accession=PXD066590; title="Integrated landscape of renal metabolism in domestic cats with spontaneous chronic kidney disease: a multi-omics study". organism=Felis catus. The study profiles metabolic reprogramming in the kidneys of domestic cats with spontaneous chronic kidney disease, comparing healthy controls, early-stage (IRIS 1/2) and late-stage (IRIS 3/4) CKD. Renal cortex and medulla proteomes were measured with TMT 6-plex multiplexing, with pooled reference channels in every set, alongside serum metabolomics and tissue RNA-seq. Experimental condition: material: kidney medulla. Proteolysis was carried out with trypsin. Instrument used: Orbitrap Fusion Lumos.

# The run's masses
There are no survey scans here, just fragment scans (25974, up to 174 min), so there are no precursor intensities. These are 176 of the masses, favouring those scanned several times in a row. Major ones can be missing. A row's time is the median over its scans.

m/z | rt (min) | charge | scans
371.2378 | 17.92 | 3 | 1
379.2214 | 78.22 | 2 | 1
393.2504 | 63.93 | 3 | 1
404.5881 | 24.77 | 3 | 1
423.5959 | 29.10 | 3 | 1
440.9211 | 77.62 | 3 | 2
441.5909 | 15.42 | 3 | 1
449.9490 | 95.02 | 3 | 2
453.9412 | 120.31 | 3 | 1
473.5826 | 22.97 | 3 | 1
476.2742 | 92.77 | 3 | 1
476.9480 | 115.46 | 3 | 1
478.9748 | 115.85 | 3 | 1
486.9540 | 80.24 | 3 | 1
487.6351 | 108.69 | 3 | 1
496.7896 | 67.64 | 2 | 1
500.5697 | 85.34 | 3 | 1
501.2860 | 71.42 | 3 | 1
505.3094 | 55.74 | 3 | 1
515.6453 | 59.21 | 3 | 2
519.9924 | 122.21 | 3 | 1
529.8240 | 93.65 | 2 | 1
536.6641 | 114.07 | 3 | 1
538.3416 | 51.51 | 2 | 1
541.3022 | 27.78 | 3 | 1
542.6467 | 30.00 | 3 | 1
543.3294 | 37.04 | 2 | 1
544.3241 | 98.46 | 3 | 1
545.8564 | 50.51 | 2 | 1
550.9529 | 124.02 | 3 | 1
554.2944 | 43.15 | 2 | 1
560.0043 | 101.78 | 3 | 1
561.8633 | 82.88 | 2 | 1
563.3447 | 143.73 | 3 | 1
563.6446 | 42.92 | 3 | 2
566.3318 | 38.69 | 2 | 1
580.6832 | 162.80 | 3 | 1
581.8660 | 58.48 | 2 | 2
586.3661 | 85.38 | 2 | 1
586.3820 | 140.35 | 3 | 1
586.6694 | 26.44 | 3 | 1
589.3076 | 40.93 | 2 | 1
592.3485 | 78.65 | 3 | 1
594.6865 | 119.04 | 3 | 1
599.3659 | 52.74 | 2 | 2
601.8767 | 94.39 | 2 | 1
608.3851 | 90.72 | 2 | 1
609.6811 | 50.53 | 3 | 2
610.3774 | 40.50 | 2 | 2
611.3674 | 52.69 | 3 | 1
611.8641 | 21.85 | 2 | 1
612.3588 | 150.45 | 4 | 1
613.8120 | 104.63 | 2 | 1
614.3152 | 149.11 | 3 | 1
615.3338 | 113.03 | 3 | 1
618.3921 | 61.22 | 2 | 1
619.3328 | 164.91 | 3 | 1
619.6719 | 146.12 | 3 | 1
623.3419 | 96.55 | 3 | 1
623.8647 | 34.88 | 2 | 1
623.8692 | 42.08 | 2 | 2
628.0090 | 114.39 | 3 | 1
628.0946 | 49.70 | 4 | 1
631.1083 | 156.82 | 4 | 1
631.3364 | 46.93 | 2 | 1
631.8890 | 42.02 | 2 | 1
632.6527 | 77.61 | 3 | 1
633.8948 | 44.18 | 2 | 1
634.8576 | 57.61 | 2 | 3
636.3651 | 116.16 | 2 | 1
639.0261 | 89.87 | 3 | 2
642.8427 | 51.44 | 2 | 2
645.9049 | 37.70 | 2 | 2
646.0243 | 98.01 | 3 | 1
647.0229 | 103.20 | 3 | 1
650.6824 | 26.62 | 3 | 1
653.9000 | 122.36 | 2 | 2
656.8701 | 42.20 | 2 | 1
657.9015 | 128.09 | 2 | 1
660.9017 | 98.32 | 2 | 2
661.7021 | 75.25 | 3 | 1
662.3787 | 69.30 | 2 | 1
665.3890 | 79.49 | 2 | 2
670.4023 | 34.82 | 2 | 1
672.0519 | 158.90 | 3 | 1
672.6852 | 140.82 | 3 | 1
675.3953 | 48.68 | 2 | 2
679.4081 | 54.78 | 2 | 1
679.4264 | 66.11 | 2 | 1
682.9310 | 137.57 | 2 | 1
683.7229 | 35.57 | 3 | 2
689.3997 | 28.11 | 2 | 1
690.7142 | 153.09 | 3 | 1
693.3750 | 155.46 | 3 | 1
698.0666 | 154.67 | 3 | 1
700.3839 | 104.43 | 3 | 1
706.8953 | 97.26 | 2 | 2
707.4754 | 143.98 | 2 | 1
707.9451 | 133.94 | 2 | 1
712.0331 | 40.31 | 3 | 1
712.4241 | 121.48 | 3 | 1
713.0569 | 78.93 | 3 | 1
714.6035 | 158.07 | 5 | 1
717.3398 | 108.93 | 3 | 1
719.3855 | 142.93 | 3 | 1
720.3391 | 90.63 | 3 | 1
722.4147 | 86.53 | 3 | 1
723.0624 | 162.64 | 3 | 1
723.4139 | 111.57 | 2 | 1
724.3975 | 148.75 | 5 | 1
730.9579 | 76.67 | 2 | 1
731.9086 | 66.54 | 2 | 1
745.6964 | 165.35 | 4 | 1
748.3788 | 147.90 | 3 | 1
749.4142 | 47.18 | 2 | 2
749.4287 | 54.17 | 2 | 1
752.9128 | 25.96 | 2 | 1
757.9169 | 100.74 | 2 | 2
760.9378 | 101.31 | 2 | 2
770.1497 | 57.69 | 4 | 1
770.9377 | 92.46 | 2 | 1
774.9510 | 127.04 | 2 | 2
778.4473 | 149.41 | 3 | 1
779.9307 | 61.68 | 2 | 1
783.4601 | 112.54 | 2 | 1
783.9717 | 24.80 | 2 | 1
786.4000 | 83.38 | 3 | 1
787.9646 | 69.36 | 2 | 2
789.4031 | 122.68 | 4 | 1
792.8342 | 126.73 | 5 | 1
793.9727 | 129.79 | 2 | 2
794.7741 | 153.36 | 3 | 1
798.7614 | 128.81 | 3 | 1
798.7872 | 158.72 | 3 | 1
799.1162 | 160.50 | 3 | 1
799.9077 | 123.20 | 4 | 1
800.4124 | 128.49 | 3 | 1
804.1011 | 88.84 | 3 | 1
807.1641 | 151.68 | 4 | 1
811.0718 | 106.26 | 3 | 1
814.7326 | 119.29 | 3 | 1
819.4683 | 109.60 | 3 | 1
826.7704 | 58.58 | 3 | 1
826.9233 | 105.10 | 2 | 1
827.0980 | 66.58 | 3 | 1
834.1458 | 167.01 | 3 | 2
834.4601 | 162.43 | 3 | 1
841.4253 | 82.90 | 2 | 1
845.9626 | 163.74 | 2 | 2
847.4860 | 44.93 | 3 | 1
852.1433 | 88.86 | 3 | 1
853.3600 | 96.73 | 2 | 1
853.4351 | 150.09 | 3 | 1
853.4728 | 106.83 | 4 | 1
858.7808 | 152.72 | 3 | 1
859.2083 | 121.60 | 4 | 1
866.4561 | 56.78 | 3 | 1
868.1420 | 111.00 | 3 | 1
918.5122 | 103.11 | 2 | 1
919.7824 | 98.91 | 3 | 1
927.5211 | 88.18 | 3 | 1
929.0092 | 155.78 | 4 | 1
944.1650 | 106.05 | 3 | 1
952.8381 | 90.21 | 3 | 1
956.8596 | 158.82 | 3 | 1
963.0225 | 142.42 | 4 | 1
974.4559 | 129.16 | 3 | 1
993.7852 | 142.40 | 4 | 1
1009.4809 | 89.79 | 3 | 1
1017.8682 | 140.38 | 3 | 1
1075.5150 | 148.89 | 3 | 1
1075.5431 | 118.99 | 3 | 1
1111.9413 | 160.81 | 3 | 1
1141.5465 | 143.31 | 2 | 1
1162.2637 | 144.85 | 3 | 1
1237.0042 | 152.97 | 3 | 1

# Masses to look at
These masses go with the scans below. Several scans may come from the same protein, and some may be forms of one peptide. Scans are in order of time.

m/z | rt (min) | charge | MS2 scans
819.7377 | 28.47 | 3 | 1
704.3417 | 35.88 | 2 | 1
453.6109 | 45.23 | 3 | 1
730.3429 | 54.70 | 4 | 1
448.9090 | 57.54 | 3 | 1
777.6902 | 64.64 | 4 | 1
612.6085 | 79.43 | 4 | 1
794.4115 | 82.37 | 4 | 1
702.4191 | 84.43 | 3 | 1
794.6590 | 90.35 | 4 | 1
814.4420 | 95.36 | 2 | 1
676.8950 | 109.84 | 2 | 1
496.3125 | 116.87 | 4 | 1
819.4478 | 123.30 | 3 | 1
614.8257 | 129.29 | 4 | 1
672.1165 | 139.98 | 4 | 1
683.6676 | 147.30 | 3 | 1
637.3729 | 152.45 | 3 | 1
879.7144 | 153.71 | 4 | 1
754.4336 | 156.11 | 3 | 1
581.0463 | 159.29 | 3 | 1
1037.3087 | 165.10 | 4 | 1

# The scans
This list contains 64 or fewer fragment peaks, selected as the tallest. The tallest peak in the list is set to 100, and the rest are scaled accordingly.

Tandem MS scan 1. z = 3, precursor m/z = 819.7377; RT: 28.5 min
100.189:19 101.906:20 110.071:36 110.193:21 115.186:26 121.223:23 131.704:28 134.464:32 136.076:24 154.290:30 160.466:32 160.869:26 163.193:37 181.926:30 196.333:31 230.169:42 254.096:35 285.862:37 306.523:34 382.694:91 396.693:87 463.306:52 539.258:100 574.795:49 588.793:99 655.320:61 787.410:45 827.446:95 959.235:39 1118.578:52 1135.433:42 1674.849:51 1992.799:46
Top candidate: (+229.16)-C(+57.02)HAGHLN(+0.98)GVYYQGGSYSK(+229.16)
Conf.: about even
Competing matches: -
What each peak is:
m/z 463.31: y2
m/z 827.45: y6
m/z 1118.58: y8
m/z 655.32: b4
m/z 396.69: b5^2
m/z 539.26: b8^2
m/z 588.79: b9^2
m/z 110.07: imm H
m/z 136.08: imm Y
m/z 230.17: intact tag

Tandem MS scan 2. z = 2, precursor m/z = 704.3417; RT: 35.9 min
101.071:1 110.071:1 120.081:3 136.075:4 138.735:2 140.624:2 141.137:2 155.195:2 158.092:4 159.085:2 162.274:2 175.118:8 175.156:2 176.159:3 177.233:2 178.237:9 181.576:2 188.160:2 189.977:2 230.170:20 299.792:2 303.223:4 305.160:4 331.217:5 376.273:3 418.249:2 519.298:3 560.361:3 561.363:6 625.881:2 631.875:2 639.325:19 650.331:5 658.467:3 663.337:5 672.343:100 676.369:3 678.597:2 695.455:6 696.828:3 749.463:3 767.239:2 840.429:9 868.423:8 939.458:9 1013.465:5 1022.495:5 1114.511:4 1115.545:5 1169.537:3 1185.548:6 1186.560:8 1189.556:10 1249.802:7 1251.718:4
Top candidate: (+229.16)-TSTADYAM(+15.99)FR
Conf.: almost certain
Competing matches: -
What each peak is:
m/z 175.12: y1
m/z 331.22: b1
m/z 418.25: b2
m/z 519.30: b3
m/z 868.42: b6
m/z 939.46: b7
m/z 158.09: y1-NH3
m/z 305.16: y2-NH3
m/z 639.33: y5-CH4SO
m/z 1013.47: y9-CH4SO
m/z 1022.50: b8-CH4SO
m/z 303.22: a1
m/z 840.43: a6
m/z 672.34: prec-CH4SO^2
m/z 120.08: imm F
m/z 136.08: imm Y
m/z 230.17: intact tag

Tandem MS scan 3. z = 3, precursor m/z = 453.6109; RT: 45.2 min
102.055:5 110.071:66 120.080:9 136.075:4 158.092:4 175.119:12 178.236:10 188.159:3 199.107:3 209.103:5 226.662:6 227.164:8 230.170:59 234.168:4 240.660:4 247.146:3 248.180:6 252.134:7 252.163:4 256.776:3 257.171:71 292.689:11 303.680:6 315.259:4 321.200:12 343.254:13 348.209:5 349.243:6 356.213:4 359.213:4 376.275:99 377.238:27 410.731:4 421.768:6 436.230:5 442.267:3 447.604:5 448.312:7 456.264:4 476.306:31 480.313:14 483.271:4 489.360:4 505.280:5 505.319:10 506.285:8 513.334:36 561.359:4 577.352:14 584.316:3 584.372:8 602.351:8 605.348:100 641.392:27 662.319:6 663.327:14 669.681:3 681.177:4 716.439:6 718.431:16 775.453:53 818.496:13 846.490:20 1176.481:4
Top candidate: (+229.16)-FVEIGAHK(+229.16)
Conf.: almost certain
Competing matches: -
What each peak is:
m/z 376.28: y1
m/z 513.33: y2
m/z 257.17: y2^2
m/z 584.37: y3
m/z 292.69: y3^2
m/z 641.39: y4
m/z 321.20: y4^2
m/z 252.16: y5^3
m/z 442.27: y6^2
m/z 377.24: b1
m/z 476.31: b2
m/z 605.35: b3
m/z 718.43: b4
m/z 775.45: b5
m/z 846.49: b6
m/z 483.27: b7-H2O^2
m/z 349.24: a1
m/z 448.31: a2
m/z 577.35: a3
m/z 818.50: a6
m/z 447.60: prec-H2O^3
m/z 209.10: internal-AH
m/z 102.06: imm E
m/z 110.07: imm H
m/z 120.08: imm F
m/z 230.17: intact tag

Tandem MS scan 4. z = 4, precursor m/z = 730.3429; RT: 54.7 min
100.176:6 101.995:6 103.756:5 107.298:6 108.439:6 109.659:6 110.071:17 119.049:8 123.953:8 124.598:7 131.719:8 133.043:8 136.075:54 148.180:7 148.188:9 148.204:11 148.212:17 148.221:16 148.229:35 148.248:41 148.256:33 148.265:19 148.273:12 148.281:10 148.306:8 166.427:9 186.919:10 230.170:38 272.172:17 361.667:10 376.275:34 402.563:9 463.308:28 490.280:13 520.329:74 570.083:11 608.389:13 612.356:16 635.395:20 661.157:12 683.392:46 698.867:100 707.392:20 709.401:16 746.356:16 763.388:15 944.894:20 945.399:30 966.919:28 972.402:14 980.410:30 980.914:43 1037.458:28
Top candidate: (+229.16)-M(+15.99)LADSPPQDHSC(+57.02)C(+57.02)SGALYYGSK(+229.16)
Conf.: highly likely
Competing matches: -
What each peak is:
m/z 376.28: y1
m/z 463.31: y2
m/z 520.33: y3
m/z 683.39: y4
m/z 763.39: b5
m/z 944.89: b15^2
m/z 980.41: b16^2
m/z 612.36: b4-CH4SO
m/z 110.07: imm H
m/z 133.04: imm C(cam)
m/z 136.08: imm Y
m/z 230.17: intact tag
m/z 945.40: b15^2 M+1
m/z 980.91: b16^2 M+1

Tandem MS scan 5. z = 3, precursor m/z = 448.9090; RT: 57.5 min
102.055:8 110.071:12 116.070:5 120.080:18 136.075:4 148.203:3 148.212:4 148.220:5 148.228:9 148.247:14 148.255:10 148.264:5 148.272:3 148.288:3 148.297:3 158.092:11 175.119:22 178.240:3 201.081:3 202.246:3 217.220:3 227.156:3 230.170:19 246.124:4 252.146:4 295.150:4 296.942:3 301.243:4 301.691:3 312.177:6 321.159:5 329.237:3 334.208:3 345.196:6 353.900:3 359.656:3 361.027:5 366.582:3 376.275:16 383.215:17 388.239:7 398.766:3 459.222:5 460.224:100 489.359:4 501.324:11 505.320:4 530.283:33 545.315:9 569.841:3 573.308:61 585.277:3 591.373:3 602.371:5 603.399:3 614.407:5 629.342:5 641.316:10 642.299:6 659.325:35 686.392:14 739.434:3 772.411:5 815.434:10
Top candidate: (+229.16)-DDIIEFAHR
Conf.: almost certain
Competing matches: -
What each peak is:
m/z 175.12: y1
m/z 312.18: y2
m/z 383.22: y3
m/z 530.28: y4
m/z 659.33: y5
m/z 772.41: y6
m/z 345.20: b1
m/z 460.22: b2
m/z 573.31: b3
m/z 686.39: b4
m/z 815.43: b5
m/z 158.09: y1-NH3
m/z 295.15: y2-NH3
m/z 641.32: y5-H2O
m/z 642.30: y5-NH3
m/z 321.16: y5-H2O^2
m/z 545.32: a3
m/z 102.06: imm E
m/z 110.07: imm H
m/z 120.08: imm F
m/z 230.17: intact tag

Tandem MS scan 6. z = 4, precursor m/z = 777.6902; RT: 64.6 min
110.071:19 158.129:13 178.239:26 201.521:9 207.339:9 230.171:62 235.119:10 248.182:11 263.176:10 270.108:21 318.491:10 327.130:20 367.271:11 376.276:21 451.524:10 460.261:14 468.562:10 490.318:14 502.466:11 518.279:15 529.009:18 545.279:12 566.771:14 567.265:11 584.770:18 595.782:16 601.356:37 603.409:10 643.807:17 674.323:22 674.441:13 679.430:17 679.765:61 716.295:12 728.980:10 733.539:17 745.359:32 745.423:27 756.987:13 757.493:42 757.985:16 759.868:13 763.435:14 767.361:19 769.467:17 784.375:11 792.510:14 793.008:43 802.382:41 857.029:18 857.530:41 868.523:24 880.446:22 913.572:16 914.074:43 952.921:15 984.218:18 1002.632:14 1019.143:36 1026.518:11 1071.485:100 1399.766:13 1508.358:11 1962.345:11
Top candidate: (+229.16)-EGEEAGPGDPLLEAGPK(+229.16)PGDK(+229.16)K(+229.16)
Conf.: almost certain
Competing matches: -
What each peak is:
m/z 376.28: y1
m/z 733.54: y2
m/z 367.27: y2^2
m/z 1002.63: y5
m/z 728.98: y7^2
m/z 757.49: y8^2
m/z 793.01: y9^2
m/z 529.01: y9^3
m/z 857.53: y10^2
m/z 914.07: y11^2
m/z 1019.14: y13^2
m/z 679.77: y13^3
m/z 769.47: y16^3
m/z 545.28: b3
m/z 674.32: b4
m/z 745.36: b5
m/z 802.38: b6
m/z 1071.49: b9
m/z 784.38: b6-H2O
m/z 270.11: internal-PGD
m/z 327.13: internal-GPGD
m/z 230.17: intact tag

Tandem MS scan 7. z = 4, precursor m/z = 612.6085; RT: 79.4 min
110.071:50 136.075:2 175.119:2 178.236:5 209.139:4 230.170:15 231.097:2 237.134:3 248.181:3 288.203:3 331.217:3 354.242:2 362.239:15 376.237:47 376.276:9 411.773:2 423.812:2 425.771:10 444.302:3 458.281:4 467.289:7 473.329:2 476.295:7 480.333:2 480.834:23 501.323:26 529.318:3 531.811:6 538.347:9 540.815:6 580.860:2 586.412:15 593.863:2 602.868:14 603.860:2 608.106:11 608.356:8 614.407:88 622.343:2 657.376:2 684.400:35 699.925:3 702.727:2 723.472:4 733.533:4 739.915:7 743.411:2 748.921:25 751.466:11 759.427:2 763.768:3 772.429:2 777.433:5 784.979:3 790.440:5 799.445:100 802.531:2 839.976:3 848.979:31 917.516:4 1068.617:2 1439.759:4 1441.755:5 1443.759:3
Top candidate: (+229.16)-TIGLHVTEYEDNLK(+229.16)K(+229.16)
Conf.: almost certain
Competing matches: -
What each peak is:
m/z 376.28: y1
m/z 733.53: y2
m/z 423.81: y3^2
m/z 480.83: y4^2
m/z 538.35: y5^2
m/z 602.87: y6^2
m/z 684.40: y7^2
m/z 748.92: y8^2
m/z 799.45: y9^2
m/z 848.98: y10^2
m/z 917.52: y11^2
m/z 331.22: b1
m/z 444.30: b2
m/z 501.32: b3
m/z 614.41: b4
m/z 751.47: b5
m/z 376.24: b5^2
m/z 425.77: b6^2
m/z 476.30: b7^2
m/z 540.82: b8^2
m/z 622.34: b9^2
m/z 593.86: y6-H2O^2
m/z 739.92: y8-H2O^2
m/z 790.44: y9-H2O^2
m/z 839.98: y10-H2O^2
m/z 467.29: b7-H2O^2
m/z 531.81: b8-H2O^2
m/z 473.33: a3
m/z 586.41: a4
m/z 723.47: a5
m/z 608.11: prec-H2O^4
m/z 608.36: prec-NH3^4
m/z 209.14: internal-HV-CO
m/z 231.10: internal-TE
m/z 237.13: internal-HV
m/z 110.07: imm H
m/z 136.08: imm Y
m/z 230.17: intact tag

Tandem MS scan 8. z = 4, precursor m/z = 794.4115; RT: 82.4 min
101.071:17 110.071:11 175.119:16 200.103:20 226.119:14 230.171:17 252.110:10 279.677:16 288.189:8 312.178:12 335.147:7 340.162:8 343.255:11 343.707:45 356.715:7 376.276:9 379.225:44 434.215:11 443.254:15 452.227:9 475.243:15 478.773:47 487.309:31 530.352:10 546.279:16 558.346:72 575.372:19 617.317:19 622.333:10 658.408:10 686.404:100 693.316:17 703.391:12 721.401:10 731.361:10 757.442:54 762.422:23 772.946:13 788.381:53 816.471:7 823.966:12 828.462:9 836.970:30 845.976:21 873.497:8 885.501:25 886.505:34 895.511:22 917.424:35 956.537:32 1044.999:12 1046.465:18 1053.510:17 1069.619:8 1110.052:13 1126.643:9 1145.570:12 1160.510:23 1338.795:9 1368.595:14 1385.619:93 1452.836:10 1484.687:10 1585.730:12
Top candidate: (+229.16)-LSGAQAQALGLVNHTVPQNEEGNAAYHR
Conf.: almost certain
Competing matches: -
What each peak is:
m/z 175.12: y1
m/z 312.18: y2
m/z 475.24: y3
m/z 546.28: y4
m/z 617.32: y5
m/z 731.36: y6
m/z 788.38: y7
m/z 917.42: y8
m/z 1046.47: y9
m/z 1160.51: y10
m/z 1385.62: y12
m/z 693.32: y12^2
m/z 1484.69: y13
m/z 1585.73: y14
m/z 1053.51: y19^2
m/z 1110.05: y20^2
m/z 1145.57: y21^2
m/z 343.26: b1
m/z 487.31: b3
m/z 558.35: b4
m/z 686.40: b5
m/z 757.44: b6
m/z 885.50: b7
m/z 956.54: b8
m/z 1069.62: b9
m/z 1126.64: b10
m/z 1338.80: b12
m/z 1452.84: b13
m/z 845.98: b15^2
m/z 895.51: b16^2
m/z 1368.60: y12-NH3
m/z 1045.00: y19-NH3^2
m/z 836.97: b15-H2O^2
m/z 886.51: b16-H2O^2
m/z 530.35: a4
m/z 658.41: a5
m/z 200.10: internal-AQ
m/z 226.12: internal-PQ
m/z 252.11: internal-NH
m/z 340.16: internal-PQN
m/z 452.23: internal-VNHT
m/z 101.07: imm Q
m/z 110.07: imm H
m/z 230.17: intact tag

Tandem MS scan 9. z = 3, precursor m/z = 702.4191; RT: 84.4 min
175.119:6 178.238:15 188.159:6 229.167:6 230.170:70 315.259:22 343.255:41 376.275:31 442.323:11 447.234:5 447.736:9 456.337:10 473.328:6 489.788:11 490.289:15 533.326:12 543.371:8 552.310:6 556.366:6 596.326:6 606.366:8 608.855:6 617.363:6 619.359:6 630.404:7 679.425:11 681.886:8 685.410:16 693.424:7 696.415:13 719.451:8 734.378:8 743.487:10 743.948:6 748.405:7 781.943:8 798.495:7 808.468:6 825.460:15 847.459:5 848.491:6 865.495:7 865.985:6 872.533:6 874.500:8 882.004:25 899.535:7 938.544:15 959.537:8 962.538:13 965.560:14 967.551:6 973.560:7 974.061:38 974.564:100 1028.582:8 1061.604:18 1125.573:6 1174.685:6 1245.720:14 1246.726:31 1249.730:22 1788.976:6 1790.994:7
Top candidate: (+229.16)-IISSIEQK(+229.16)EENK(+229.16)
Conf.: almost certain
Competing matches: -
What each peak is:
m/z 376.28: y1
m/z 619.36: y3
m/z 748.41: y4
m/z 617.36: y6^2
m/z 681.89: y7^2
m/z 781.94: y9^2
m/z 825.46: y10^2
m/z 882.00: y11^2
m/z 343.26: b1
m/z 456.34: b2
m/z 543.37: b3
m/z 630.40: b4
m/z 743.49: b5
m/z 872.53: b6
m/z 679.43: b8^2
m/z 743.95: b9^2
m/z 808.47: b10^2
m/z 865.50: b11^2
m/z 608.86: y6-NH3^2
m/z 315.26: a1
m/z 696.42: prec-H2O^3
m/z 230.17: intact tag

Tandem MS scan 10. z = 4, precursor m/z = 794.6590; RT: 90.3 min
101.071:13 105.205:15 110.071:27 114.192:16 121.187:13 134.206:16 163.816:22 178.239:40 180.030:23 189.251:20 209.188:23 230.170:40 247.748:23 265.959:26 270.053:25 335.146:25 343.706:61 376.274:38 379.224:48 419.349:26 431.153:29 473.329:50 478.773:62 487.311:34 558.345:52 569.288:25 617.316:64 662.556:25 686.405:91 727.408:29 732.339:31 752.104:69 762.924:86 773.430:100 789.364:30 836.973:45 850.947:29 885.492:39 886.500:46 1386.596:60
Against scan 8, this peptide measures about 0.99 Da heavier. Recurring here: that scan's b3, b4, b5, b7 and y5. Moved by the same mass: that scan's y6 to 732.34, y7 to 789.36, y12 to 1386.60.
Top candidate: (+229.16)-LSGAQAQALGLVNHTVPQNEEGN(+0.98)AAYHR
Conf.: highly likely
Competing matches: -
What each peak is:
m/z 617.32: y5
m/z 732.34: y6
m/z 789.36: y7
m/z 1386.60: y12
m/z 487.31: b3
m/z 558.35: b4
m/z 686.41: b5
m/z 885.49: b7
m/z 836.97: b15-H2O^2
m/z 886.50: b16-H2O^2
m/z 101.07: imm Q
m/z 110.07: imm H
m/z 230.17: intact tag

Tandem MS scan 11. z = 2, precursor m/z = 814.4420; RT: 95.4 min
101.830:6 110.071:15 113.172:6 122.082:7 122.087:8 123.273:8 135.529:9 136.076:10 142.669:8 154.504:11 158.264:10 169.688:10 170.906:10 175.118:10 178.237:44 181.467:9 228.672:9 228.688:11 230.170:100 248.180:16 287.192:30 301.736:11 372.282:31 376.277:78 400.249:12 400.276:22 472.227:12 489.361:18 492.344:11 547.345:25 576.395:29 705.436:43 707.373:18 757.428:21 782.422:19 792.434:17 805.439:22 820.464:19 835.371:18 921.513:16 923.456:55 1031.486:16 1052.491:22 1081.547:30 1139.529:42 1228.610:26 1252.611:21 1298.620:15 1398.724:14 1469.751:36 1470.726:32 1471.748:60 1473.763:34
Top candidate: (+229.16)-GIFC(+57.02)TDESIK(+229.16)
Conf.: almost certain
Competing matches: -
What each peak is:
m/z 376.28: y1
m/z 489.36: y2
m/z 576.40: y3
m/z 705.44: y4
m/z 820.46: y5
m/z 921.51: y6
m/z 1081.55: y7
m/z 1228.61: y8
m/z 287.19: b1
m/z 400.28: b2
m/z 547.35: b3
m/z 707.37: b4
m/z 923.46: b6
m/z 1052.49: b7
m/z 1139.53: b8
m/z 1252.61: b9
m/z 372.28: a2
m/z 805.44: prec-H2O^2
m/z 230.17: intact tag

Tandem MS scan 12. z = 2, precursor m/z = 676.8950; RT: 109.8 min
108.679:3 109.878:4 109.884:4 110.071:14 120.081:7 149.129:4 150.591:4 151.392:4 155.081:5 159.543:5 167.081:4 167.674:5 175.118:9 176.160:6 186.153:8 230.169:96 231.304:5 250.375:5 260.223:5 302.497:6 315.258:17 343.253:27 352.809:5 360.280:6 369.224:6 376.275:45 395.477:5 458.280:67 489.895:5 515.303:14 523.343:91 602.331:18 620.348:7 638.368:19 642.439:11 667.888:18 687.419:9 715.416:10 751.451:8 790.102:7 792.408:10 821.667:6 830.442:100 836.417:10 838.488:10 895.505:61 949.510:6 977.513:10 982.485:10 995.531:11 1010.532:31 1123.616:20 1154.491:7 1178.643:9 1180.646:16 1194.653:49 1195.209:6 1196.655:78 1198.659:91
Top candidate: (+229.16)-LDGSLDFK(+229.16)
Conf.: almost certain
Competing matches: -
What each peak is:
m/z 376.28: y1
m/z 523.34: y2
m/z 638.37: y3
m/z 751.45: y4
m/z 838.49: y5
m/z 895.51: y6
m/z 1010.53: y7
m/z 343.25: b1
m/z 458.28: b2
m/z 515.30: b3
m/z 602.33: b4
m/z 715.42: b5
m/z 830.44: b6
m/z 977.51: b7
m/z 315.26: a1
m/z 687.42: a5
m/z 949.51: a7
m/z 667.89: prec-H2O^2
m/z 120.08: imm F
m/z 230.17: intact tag

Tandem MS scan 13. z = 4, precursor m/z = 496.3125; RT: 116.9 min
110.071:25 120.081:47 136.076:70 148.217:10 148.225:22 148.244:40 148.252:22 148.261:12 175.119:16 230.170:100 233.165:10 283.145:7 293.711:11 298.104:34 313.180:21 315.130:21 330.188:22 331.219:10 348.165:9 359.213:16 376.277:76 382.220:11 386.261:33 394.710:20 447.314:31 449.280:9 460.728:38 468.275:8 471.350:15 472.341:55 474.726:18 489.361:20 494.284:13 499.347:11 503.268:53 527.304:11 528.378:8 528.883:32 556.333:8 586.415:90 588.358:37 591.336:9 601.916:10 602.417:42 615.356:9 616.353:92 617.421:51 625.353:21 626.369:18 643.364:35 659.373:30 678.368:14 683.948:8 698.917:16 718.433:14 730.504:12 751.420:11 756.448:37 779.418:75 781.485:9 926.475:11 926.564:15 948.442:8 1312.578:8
Top candidate: (+229.16)-ESGLYFIK(+229.16)PLK(+229.16)
Conf.: almost certain
Competing matches: -
What each peak is:
m/z 376.28: y1
m/z 489.36: y2
m/z 586.42: y3
m/z 293.71: y3^2
m/z 472.34: y4^2
m/z 528.88: y5^2
m/z 602.42: y6^2
m/z 683.95: y7^2
m/z 359.21: b1
m/z 503.27: b3
m/z 616.35: b4
m/z 779.42: b5
m/z 698.92: b8^2
m/z 471.35: y2-H2O
m/z 331.22: a1
m/z 588.36: a4
m/z 751.42: a5
m/z 781.49: internal-YFIK(+229.16)
m/z 120.08: imm F
m/z 136.08: imm Y
m/z 230.17: intact tag

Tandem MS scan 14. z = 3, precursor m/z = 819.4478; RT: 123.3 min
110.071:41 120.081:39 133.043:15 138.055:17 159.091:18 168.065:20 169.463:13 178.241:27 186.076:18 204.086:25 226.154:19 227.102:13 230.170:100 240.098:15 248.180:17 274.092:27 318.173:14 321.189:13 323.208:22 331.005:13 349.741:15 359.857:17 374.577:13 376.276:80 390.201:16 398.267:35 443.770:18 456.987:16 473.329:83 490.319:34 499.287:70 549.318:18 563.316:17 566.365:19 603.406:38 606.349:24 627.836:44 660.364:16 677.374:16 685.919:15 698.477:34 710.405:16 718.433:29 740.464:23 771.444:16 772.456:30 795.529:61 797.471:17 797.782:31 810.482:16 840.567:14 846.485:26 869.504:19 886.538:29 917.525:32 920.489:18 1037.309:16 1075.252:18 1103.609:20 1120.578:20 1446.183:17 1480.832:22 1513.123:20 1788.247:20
Top candidate: (+229.16)-FLLHEQQEVWAQDLNK(+229.16)
Conf.: almost certain
Competing matches: -
What each peak is:
m/z 376.28: y1
m/z 718.43: y4
m/z 846.49: y5
m/z 917.53: y6
m/z 1103.61: y7
m/z 490.32: b2
m/z 603.41: b3
m/z 740.46: b4
m/z 869.50: b5
m/z 499.29: b6^2
m/z 563.32: b7^2
m/z 627.84: b8^2
m/z 677.37: b9^2
m/z 110.07: imm H
m/z 120.08: imm F
m/z 159.09: imm W
m/z 230.17: intact tag

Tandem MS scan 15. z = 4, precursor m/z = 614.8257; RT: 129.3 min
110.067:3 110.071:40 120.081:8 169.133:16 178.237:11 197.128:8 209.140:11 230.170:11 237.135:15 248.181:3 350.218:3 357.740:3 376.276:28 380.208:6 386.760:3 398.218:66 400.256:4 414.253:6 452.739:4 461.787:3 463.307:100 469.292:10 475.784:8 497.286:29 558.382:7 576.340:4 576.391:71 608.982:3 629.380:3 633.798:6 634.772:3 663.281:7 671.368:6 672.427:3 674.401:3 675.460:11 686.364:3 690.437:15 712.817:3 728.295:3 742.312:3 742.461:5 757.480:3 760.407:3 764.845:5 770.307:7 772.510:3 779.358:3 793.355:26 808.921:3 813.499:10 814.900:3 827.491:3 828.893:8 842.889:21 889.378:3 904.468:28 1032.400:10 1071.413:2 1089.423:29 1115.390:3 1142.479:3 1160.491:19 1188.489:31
Top candidate: FLHVPDTFDGHFDGVPVLSK(+229.16)
Conf.: almost certain
Competing matches: -
What each peak is:
m/z 376.28: y1
m/z 463.31: y2
m/z 576.39: y3
m/z 675.46: y4
m/z 772.51: y5
m/z 386.76: y5^2
m/z 398.22: b3
m/z 497.29: b4
m/z 633.80: b11^2
m/z 764.85: b13^2
m/z 793.36: b14^2
m/z 842.89: b15^2
m/z 558.38: y3-H2O
m/z 380.21: b3-H2O
m/z 469.29: a4
m/z 169.13: internal-VP-CO
m/z 197.13: internal-VP
m/z 209.14: internal-HV-CO
m/z 237.14: internal-HV
m/z 350.22: internal-LHV
m/z 110.07: imm H
m/z 120.08: imm F
m/z 230.17: intact tag

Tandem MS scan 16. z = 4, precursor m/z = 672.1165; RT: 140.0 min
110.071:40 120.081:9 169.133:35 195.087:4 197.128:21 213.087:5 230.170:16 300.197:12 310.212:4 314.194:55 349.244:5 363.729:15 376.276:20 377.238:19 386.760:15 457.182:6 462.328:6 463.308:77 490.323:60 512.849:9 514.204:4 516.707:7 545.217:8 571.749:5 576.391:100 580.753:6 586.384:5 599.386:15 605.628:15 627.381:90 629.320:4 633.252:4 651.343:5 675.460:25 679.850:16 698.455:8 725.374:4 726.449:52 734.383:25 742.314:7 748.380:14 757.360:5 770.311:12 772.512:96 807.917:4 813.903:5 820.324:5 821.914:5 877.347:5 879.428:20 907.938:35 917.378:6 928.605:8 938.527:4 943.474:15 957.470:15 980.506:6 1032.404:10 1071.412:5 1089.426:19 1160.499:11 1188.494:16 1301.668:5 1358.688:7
Relative to scan 15, this peptide measures about 229.16 Da heavier. Shared peaks include scan 15's y1, y2, y3, y4, y5 and y5^2. Moved by the same mass, divided by the ion's charge: scan 15's b3 to 627.38, b4 to 726.45, b11^2 to 748.38, b13^2 to 879.43, b14^2 to 907.94.
Top candidate: (+229.16)-FLHVPDTFDGHFDGVPVLSK(+229.16)
Conf.: almost certain
Competing matches: -
What each peak is:
m/z 376.28: y1
m/z 463.31: y2
m/z 576.39: y3
m/z 675.46: y4
m/z 772.51: y5
m/z 386.76: y5^2
m/z 928.61: y7
m/z 980.51: y16^2
m/z 377.24: b1
m/z 490.32: b2
m/z 627.38: b3
m/z 314.19: b3^2
m/z 726.45: b4
m/z 363.73: b4^2
m/z 938.53: b6
m/z 1301.67: b9
m/z 651.34: b9^2
m/z 1358.69: b10
m/z 679.85: b10^2
m/z 748.38: b11^2
m/z 821.91: b12^2
m/z 879.43: b13^2
m/z 907.94: b14^2
m/z 605.63: b14^3
m/z 957.47: b15^2
m/z 349.24: a1
m/z 462.33: a2
m/z 599.39: a3
m/z 698.46: a4
m/z 169.13: internal-VP-CO
m/z 195.09: internal-GH
m/z 197.13: internal-VP
m/z 213.09: internal-PD
m/z 310.21: internal-PVL
m/z 457.18: internal-FDGH
m/z 633.25: internal-PDTFDG
m/z 110.07: imm H
m/z 120.08: imm F
m/z 230.17: intact tag

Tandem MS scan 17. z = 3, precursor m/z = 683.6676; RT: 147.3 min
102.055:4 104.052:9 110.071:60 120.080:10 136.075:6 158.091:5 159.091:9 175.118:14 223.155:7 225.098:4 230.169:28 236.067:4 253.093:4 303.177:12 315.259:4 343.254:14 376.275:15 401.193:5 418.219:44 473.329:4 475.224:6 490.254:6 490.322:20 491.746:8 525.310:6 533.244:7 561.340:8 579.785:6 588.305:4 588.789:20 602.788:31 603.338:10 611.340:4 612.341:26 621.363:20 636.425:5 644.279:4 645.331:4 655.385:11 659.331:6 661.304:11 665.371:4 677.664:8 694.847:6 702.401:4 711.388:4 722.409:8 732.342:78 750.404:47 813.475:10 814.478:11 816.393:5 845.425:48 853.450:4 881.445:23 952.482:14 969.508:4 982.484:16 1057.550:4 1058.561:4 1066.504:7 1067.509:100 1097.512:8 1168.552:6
Top candidate: (+229.16)-LFMEMADHLAQDGWR
Conf.: almost certain
Competing matches: -
What each peak is:
m/z 175.12: y1
m/z 418.22: y3
m/z 533.24: y4
m/z 661.30: y5
m/z 732.34: y6
m/z 845.43: y7
m/z 982.48: y8
m/z 491.75: y8^2
m/z 1097.51: y9
m/z 1168.55: y10
m/z 343.25: b1
m/z 490.32: b2
m/z 621.36: b3
m/z 750.40: b4
m/z 881.45: b5
m/z 952.48: b6
m/z 1067.51: b7
m/z 602.79: b8^2
m/z 659.33: b9^2
m/z 694.85: b10^2
m/z 816.39: b12^2
m/z 158.09: y1-NH3
m/z 401.19: y3-NH3
m/z 644.28: y5-NH3
m/z 315.26: a1
m/z 722.41: a4
m/z 853.45: a5
m/z 677.66: prec-H2O^3
m/z 225.10: internal-DH-CO
m/z 253.09: internal-DH
m/z 102.06: imm E
m/z 104.05: imm M
m/z 110.07: imm H
m/z 120.08: imm F
m/z 159.09: imm W
m/z 230.17: intact tag

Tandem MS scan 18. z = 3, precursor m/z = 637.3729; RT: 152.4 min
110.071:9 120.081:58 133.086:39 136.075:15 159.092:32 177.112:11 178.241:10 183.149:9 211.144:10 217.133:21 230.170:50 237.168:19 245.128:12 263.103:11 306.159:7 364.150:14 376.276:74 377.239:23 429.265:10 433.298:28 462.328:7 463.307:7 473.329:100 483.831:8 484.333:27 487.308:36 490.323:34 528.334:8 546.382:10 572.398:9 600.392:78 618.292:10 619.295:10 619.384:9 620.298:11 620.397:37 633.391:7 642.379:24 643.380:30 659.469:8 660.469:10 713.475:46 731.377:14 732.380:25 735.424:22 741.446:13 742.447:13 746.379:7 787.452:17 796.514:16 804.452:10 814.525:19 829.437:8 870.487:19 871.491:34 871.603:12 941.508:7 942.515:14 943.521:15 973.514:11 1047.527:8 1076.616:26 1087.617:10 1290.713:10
Top candidate: (+229.16)-GSLIITFDVDFPK(+229.16)
Conf.: almost certain
Competing matches: -
What each peak is:
m/z 376.28: y1
m/z 473.33: y2
m/z 237.17: y2^2
m/z 620.40: y3
m/z 735.42: y4
m/z 487.31: b3
m/z 600.39: b4
m/z 713.48: b5
m/z 814.53: b6
m/z 1076.62: b8
m/z 1290.71: b10
m/z 796.51: b6-H2O
m/z 572.40: a4
m/z 217.13: internal-FP-CO
m/z 245.13: internal-FP
m/z 263.10: internal-FD
m/z 364.15: internal-TFD
m/z 120.08: imm F
m/z 230.17: intact tag

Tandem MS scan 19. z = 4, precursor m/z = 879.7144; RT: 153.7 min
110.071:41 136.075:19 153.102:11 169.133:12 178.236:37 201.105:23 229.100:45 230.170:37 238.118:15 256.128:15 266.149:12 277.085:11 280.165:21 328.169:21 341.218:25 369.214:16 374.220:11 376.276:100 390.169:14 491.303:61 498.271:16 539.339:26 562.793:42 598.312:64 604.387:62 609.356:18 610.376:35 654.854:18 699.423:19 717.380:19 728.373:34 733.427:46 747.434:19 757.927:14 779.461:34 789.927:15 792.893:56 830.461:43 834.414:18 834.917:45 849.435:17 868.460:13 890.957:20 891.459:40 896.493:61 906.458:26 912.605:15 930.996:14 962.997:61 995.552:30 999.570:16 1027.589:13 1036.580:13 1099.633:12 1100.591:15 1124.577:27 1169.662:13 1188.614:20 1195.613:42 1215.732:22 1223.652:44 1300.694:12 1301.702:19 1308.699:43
Top candidate: (+229.16)-HLEGLSEEAIM(+15.99)ELNLPTGIPMVYELDK(+229.16)
Conf.: almost certain
Competing matches: -
What each peak is:
m/z 376.28: y1
m/z 491.30: y2
m/z 604.39: y3
m/z 733.43: y4
m/z 896.49: y5
m/z 1223.65: y8
m/z 609.36: b3
m/z 779.46: b5
m/z 498.27: b7^2
m/z 1124.58: b8
m/z 562.79: b8^2
m/z 1195.61: b9
m/z 598.31: b9^2
m/z 1308.70: b10
m/z 654.85: b10^2
m/z 728.37: b11^2
m/z 792.89: b12^2
m/z 849.44: b13^2
m/z 906.46: b14^2
m/z 963.00: b15^2
m/z 201.11: internal-PM-CO
m/z 229.10: internal-PM
m/z 238.12: internal-PTG-H2O
m/z 256.13: internal-PTG
m/z 277.09: internal-M(+15.99)E
m/z 328.17: internal-PMV
m/z 341.22: internal-LNL
m/z 369.21: internal-LPTG
m/z 390.17: internal-IM(+15.99)E
m/z 110.07: imm H
m/z 136.08: imm Y
m/z 230.17: intact tag

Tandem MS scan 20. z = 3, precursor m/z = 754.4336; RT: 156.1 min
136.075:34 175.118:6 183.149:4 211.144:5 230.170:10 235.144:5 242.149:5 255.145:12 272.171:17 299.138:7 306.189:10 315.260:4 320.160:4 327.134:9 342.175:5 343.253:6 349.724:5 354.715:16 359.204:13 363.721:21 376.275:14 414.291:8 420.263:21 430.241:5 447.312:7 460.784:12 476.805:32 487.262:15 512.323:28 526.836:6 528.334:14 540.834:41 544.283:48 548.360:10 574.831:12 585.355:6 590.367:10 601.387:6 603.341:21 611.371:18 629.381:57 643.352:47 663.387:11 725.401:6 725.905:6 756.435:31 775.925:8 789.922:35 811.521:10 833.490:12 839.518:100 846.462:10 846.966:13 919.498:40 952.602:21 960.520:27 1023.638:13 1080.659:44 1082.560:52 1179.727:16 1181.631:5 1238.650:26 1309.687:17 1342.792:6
Top candidate: (+229.16)-LANTPLIAGVYYIVGGASPR
Conf.: almost certain
Competing matches: -
What each peak is:
m/z 175.12: y1
m/z 272.17: y2
m/z 359.20: y3
m/z 430.24: y4
m/z 487.26: y5
m/z 544.28: y6
m/z 643.35: y7
m/z 756.44: y8
m/z 919.50: y9
m/z 1082.56: y10
m/z 1181.63: y11
m/z 1238.65: y12
m/z 1309.69: y13
m/z 343.25: b1
m/z 414.29: b2
m/z 528.33: b3
m/z 629.38: b4
m/z 839.52: b6
m/z 952.60: b7
m/z 1023.64: b8
m/z 1080.66: b9
m/z 1179.73: b10
m/z 1342.79: b11
m/z 255.15: y2-NH3
m/z 342.18: y3-NH3
m/z 611.37: b4-H2O
m/z 315.26: a1
m/z 601.39: a4
m/z 811.52: a6
m/z 183.15: internal-PL-CO
m/z 211.14: internal-PL
m/z 242.15: internal-IAG
m/z 299.14: internal-YY-CO
m/z 320.16: internal-GVY
m/z 327.13: internal-YY
m/z 136.08: imm Y
m/z 230.17: intact tag

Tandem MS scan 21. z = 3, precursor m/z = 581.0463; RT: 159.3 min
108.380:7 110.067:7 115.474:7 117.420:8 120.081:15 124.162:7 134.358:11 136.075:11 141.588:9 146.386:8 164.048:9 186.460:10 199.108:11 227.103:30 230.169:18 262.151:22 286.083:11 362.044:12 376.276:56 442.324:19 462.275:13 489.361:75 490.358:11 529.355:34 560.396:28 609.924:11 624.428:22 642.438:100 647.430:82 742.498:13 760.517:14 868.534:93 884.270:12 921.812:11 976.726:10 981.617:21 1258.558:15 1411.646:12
Top candidate: (+229.16)-LVSIPELLSAIK(+229.16)
Conf.: almost certain
Competing matches: -
What each peak is:
m/z 376.28: y1
m/z 489.36: y2
m/z 560.40: y3
m/z 647.43: y4
m/z 760.52: y5
m/z 442.32: b2
m/z 529.36: b3
m/z 642.44: b4
m/z 868.53: b6
m/z 981.62: b7
m/z 742.50: y5-H2O
m/z 624.43: b4-H2O
m/z 199.11: internal-PE-CO
m/z 227.10: internal-PE
m/z 230.17: intact tag

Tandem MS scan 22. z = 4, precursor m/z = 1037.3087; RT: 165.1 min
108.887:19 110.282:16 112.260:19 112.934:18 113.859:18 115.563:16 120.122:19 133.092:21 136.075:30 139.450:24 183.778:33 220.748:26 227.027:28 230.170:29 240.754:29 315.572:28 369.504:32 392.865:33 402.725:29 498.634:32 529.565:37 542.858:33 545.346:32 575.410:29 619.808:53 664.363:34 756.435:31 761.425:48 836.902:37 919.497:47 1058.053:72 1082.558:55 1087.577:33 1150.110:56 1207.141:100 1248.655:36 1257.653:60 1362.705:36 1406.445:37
Relative to scan 20, the neutral mass is about 1884.93 Da heavier. Recurring here: that scan's y8, y9 and y10.
Top candidate: (+229.16)-TTLSESENFDAAVYK(+229.16)LANTPLIAGVYYIVGGASPR
Conf.: highly likely
Competing matches: -
What each peak is:
m/z 756.44: y8
m/z 919.50: y9
m/z 1082.56: y10
m/z 545.35: b3
m/z 761.43: b5
m/z 1058.05: b15^2
m/z 1150.11: b17^2
m/z 1207.14: b18^2
m/z 1257.65: b19^2
m/z 1248.66: b19-H2O^2
m/z 136.08: imm Y
m/z 230.17: intact tag

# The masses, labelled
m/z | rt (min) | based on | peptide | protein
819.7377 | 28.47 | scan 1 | (+229.16)-C(+57.02)HAGHLN(+0.98)GVYYQGGSYSK(+229.16) (uncertain) | FGG, if the peptide is right
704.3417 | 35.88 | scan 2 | (+229.16)-TSTADYAM(+15.99)FR | FGG
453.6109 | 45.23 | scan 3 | (+229.16)-FVEIGAHK(+229.16) | PLCG2
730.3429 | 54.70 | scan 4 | (+229.16)-M(+15.99)LADSPPQDHSC(+57.02)C(+57.02)SGALYYGSK(+229.16) | ITIH2
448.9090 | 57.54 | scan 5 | (+229.16)-DDIIEFAHR | TMX3
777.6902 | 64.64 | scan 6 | (+229.16)-EGEEAGPGDPLLEAGPK(+229.16)PGDK(+229.16)K(+229.16) | CDC37
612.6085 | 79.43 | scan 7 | (+229.16)-TIGLHVTEYEDNLK(+229.16)K(+229.16) | ETFDH
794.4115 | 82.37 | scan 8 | (+229.16)-LSGAQAQALGLVNHTVPQNEEGNAAYHR | ECHDC2
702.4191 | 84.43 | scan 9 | (+229.16)-IISSIEQK(+229.16)EENK(+229.16) | YWHAE
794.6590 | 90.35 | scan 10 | (+229.16)-LSGAQAQALGLVNHTVPQNEEGN(+0.98)AAYHR | ECHDC2
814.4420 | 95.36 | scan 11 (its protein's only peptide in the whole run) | (+229.16)-GIFC(+57.02)TDESIK(+229.16) | PLPP1 (rests on one peptide)
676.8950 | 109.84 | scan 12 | (+229.16)-LDGSLDFK(+229.16) | FGG
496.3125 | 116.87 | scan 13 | (+229.16)-ESGLYFIK(+229.16)PLK(+229.16) | FGG
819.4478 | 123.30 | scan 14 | (+229.16)-FLLHEQQEVWAQDLNK(+229.16) | PLCG2
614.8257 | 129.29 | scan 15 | FLHVPDTFDGHFDGVPVLSK(+229.16) | ITIH2
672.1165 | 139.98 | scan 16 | (+229.16)-FLHVPDTFDGHFDGVPVLSK(+229.16) | ITIH2
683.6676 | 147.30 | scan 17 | (+229.16)-LFMEMADHLAQDGWR | NAGA
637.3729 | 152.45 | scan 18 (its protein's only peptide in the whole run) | (+229.16)-GSLIITFDVDFPK(+229.16) | DNAJB11 (rests on one peptide)
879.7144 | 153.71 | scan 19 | (+229.16)-HLEGLSEEAIM(+15.99)ELNLPTGIPMVYELDK(+229.16) | PGAM1
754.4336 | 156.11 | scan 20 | (+229.16)-LANTPLIAGVYYIVGGASPR | NAAA
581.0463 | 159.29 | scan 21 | (+229.16)-LVSIPELLSAIK(+229.16) | USP24
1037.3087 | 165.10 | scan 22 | (+229.16)-TTLSESENFDAAVYK(+229.16)LANTPLIAGVYYIVGGASPR | NAAA

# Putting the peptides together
- Scans 2, 12 and 13: 3 peptides of Fibrinogen C-terminal domain-containing protein (FGG, A0ABI7YZQ5). These scans cover residues 200-210, 235-242 and 294-303 of its 448 residues. Scan 1 may belong here too.
- Scans 3 and 14: 2 peptides of Phosphoinositide phospholipase C (PLCG2, A0ABI7WHM1). These scans cover residues 264-271 and 326-341 of its 1342 residues.
- Scans 4, 15 and 16: 2 peptides of Inter-alpha-trypsin inhibitor heavy chain 2 (ITIH2, A0ABI7Y5K4). These scans cover residues 223-242 and 639-660 of its 946 residues.
- Scans 20 and 22: 2 peptides of N-acylethanolamine-hydrolyzing acid amidase (NAAA, A0ABI7X3P4). These scans cover residues 221-255 of its 357 residues.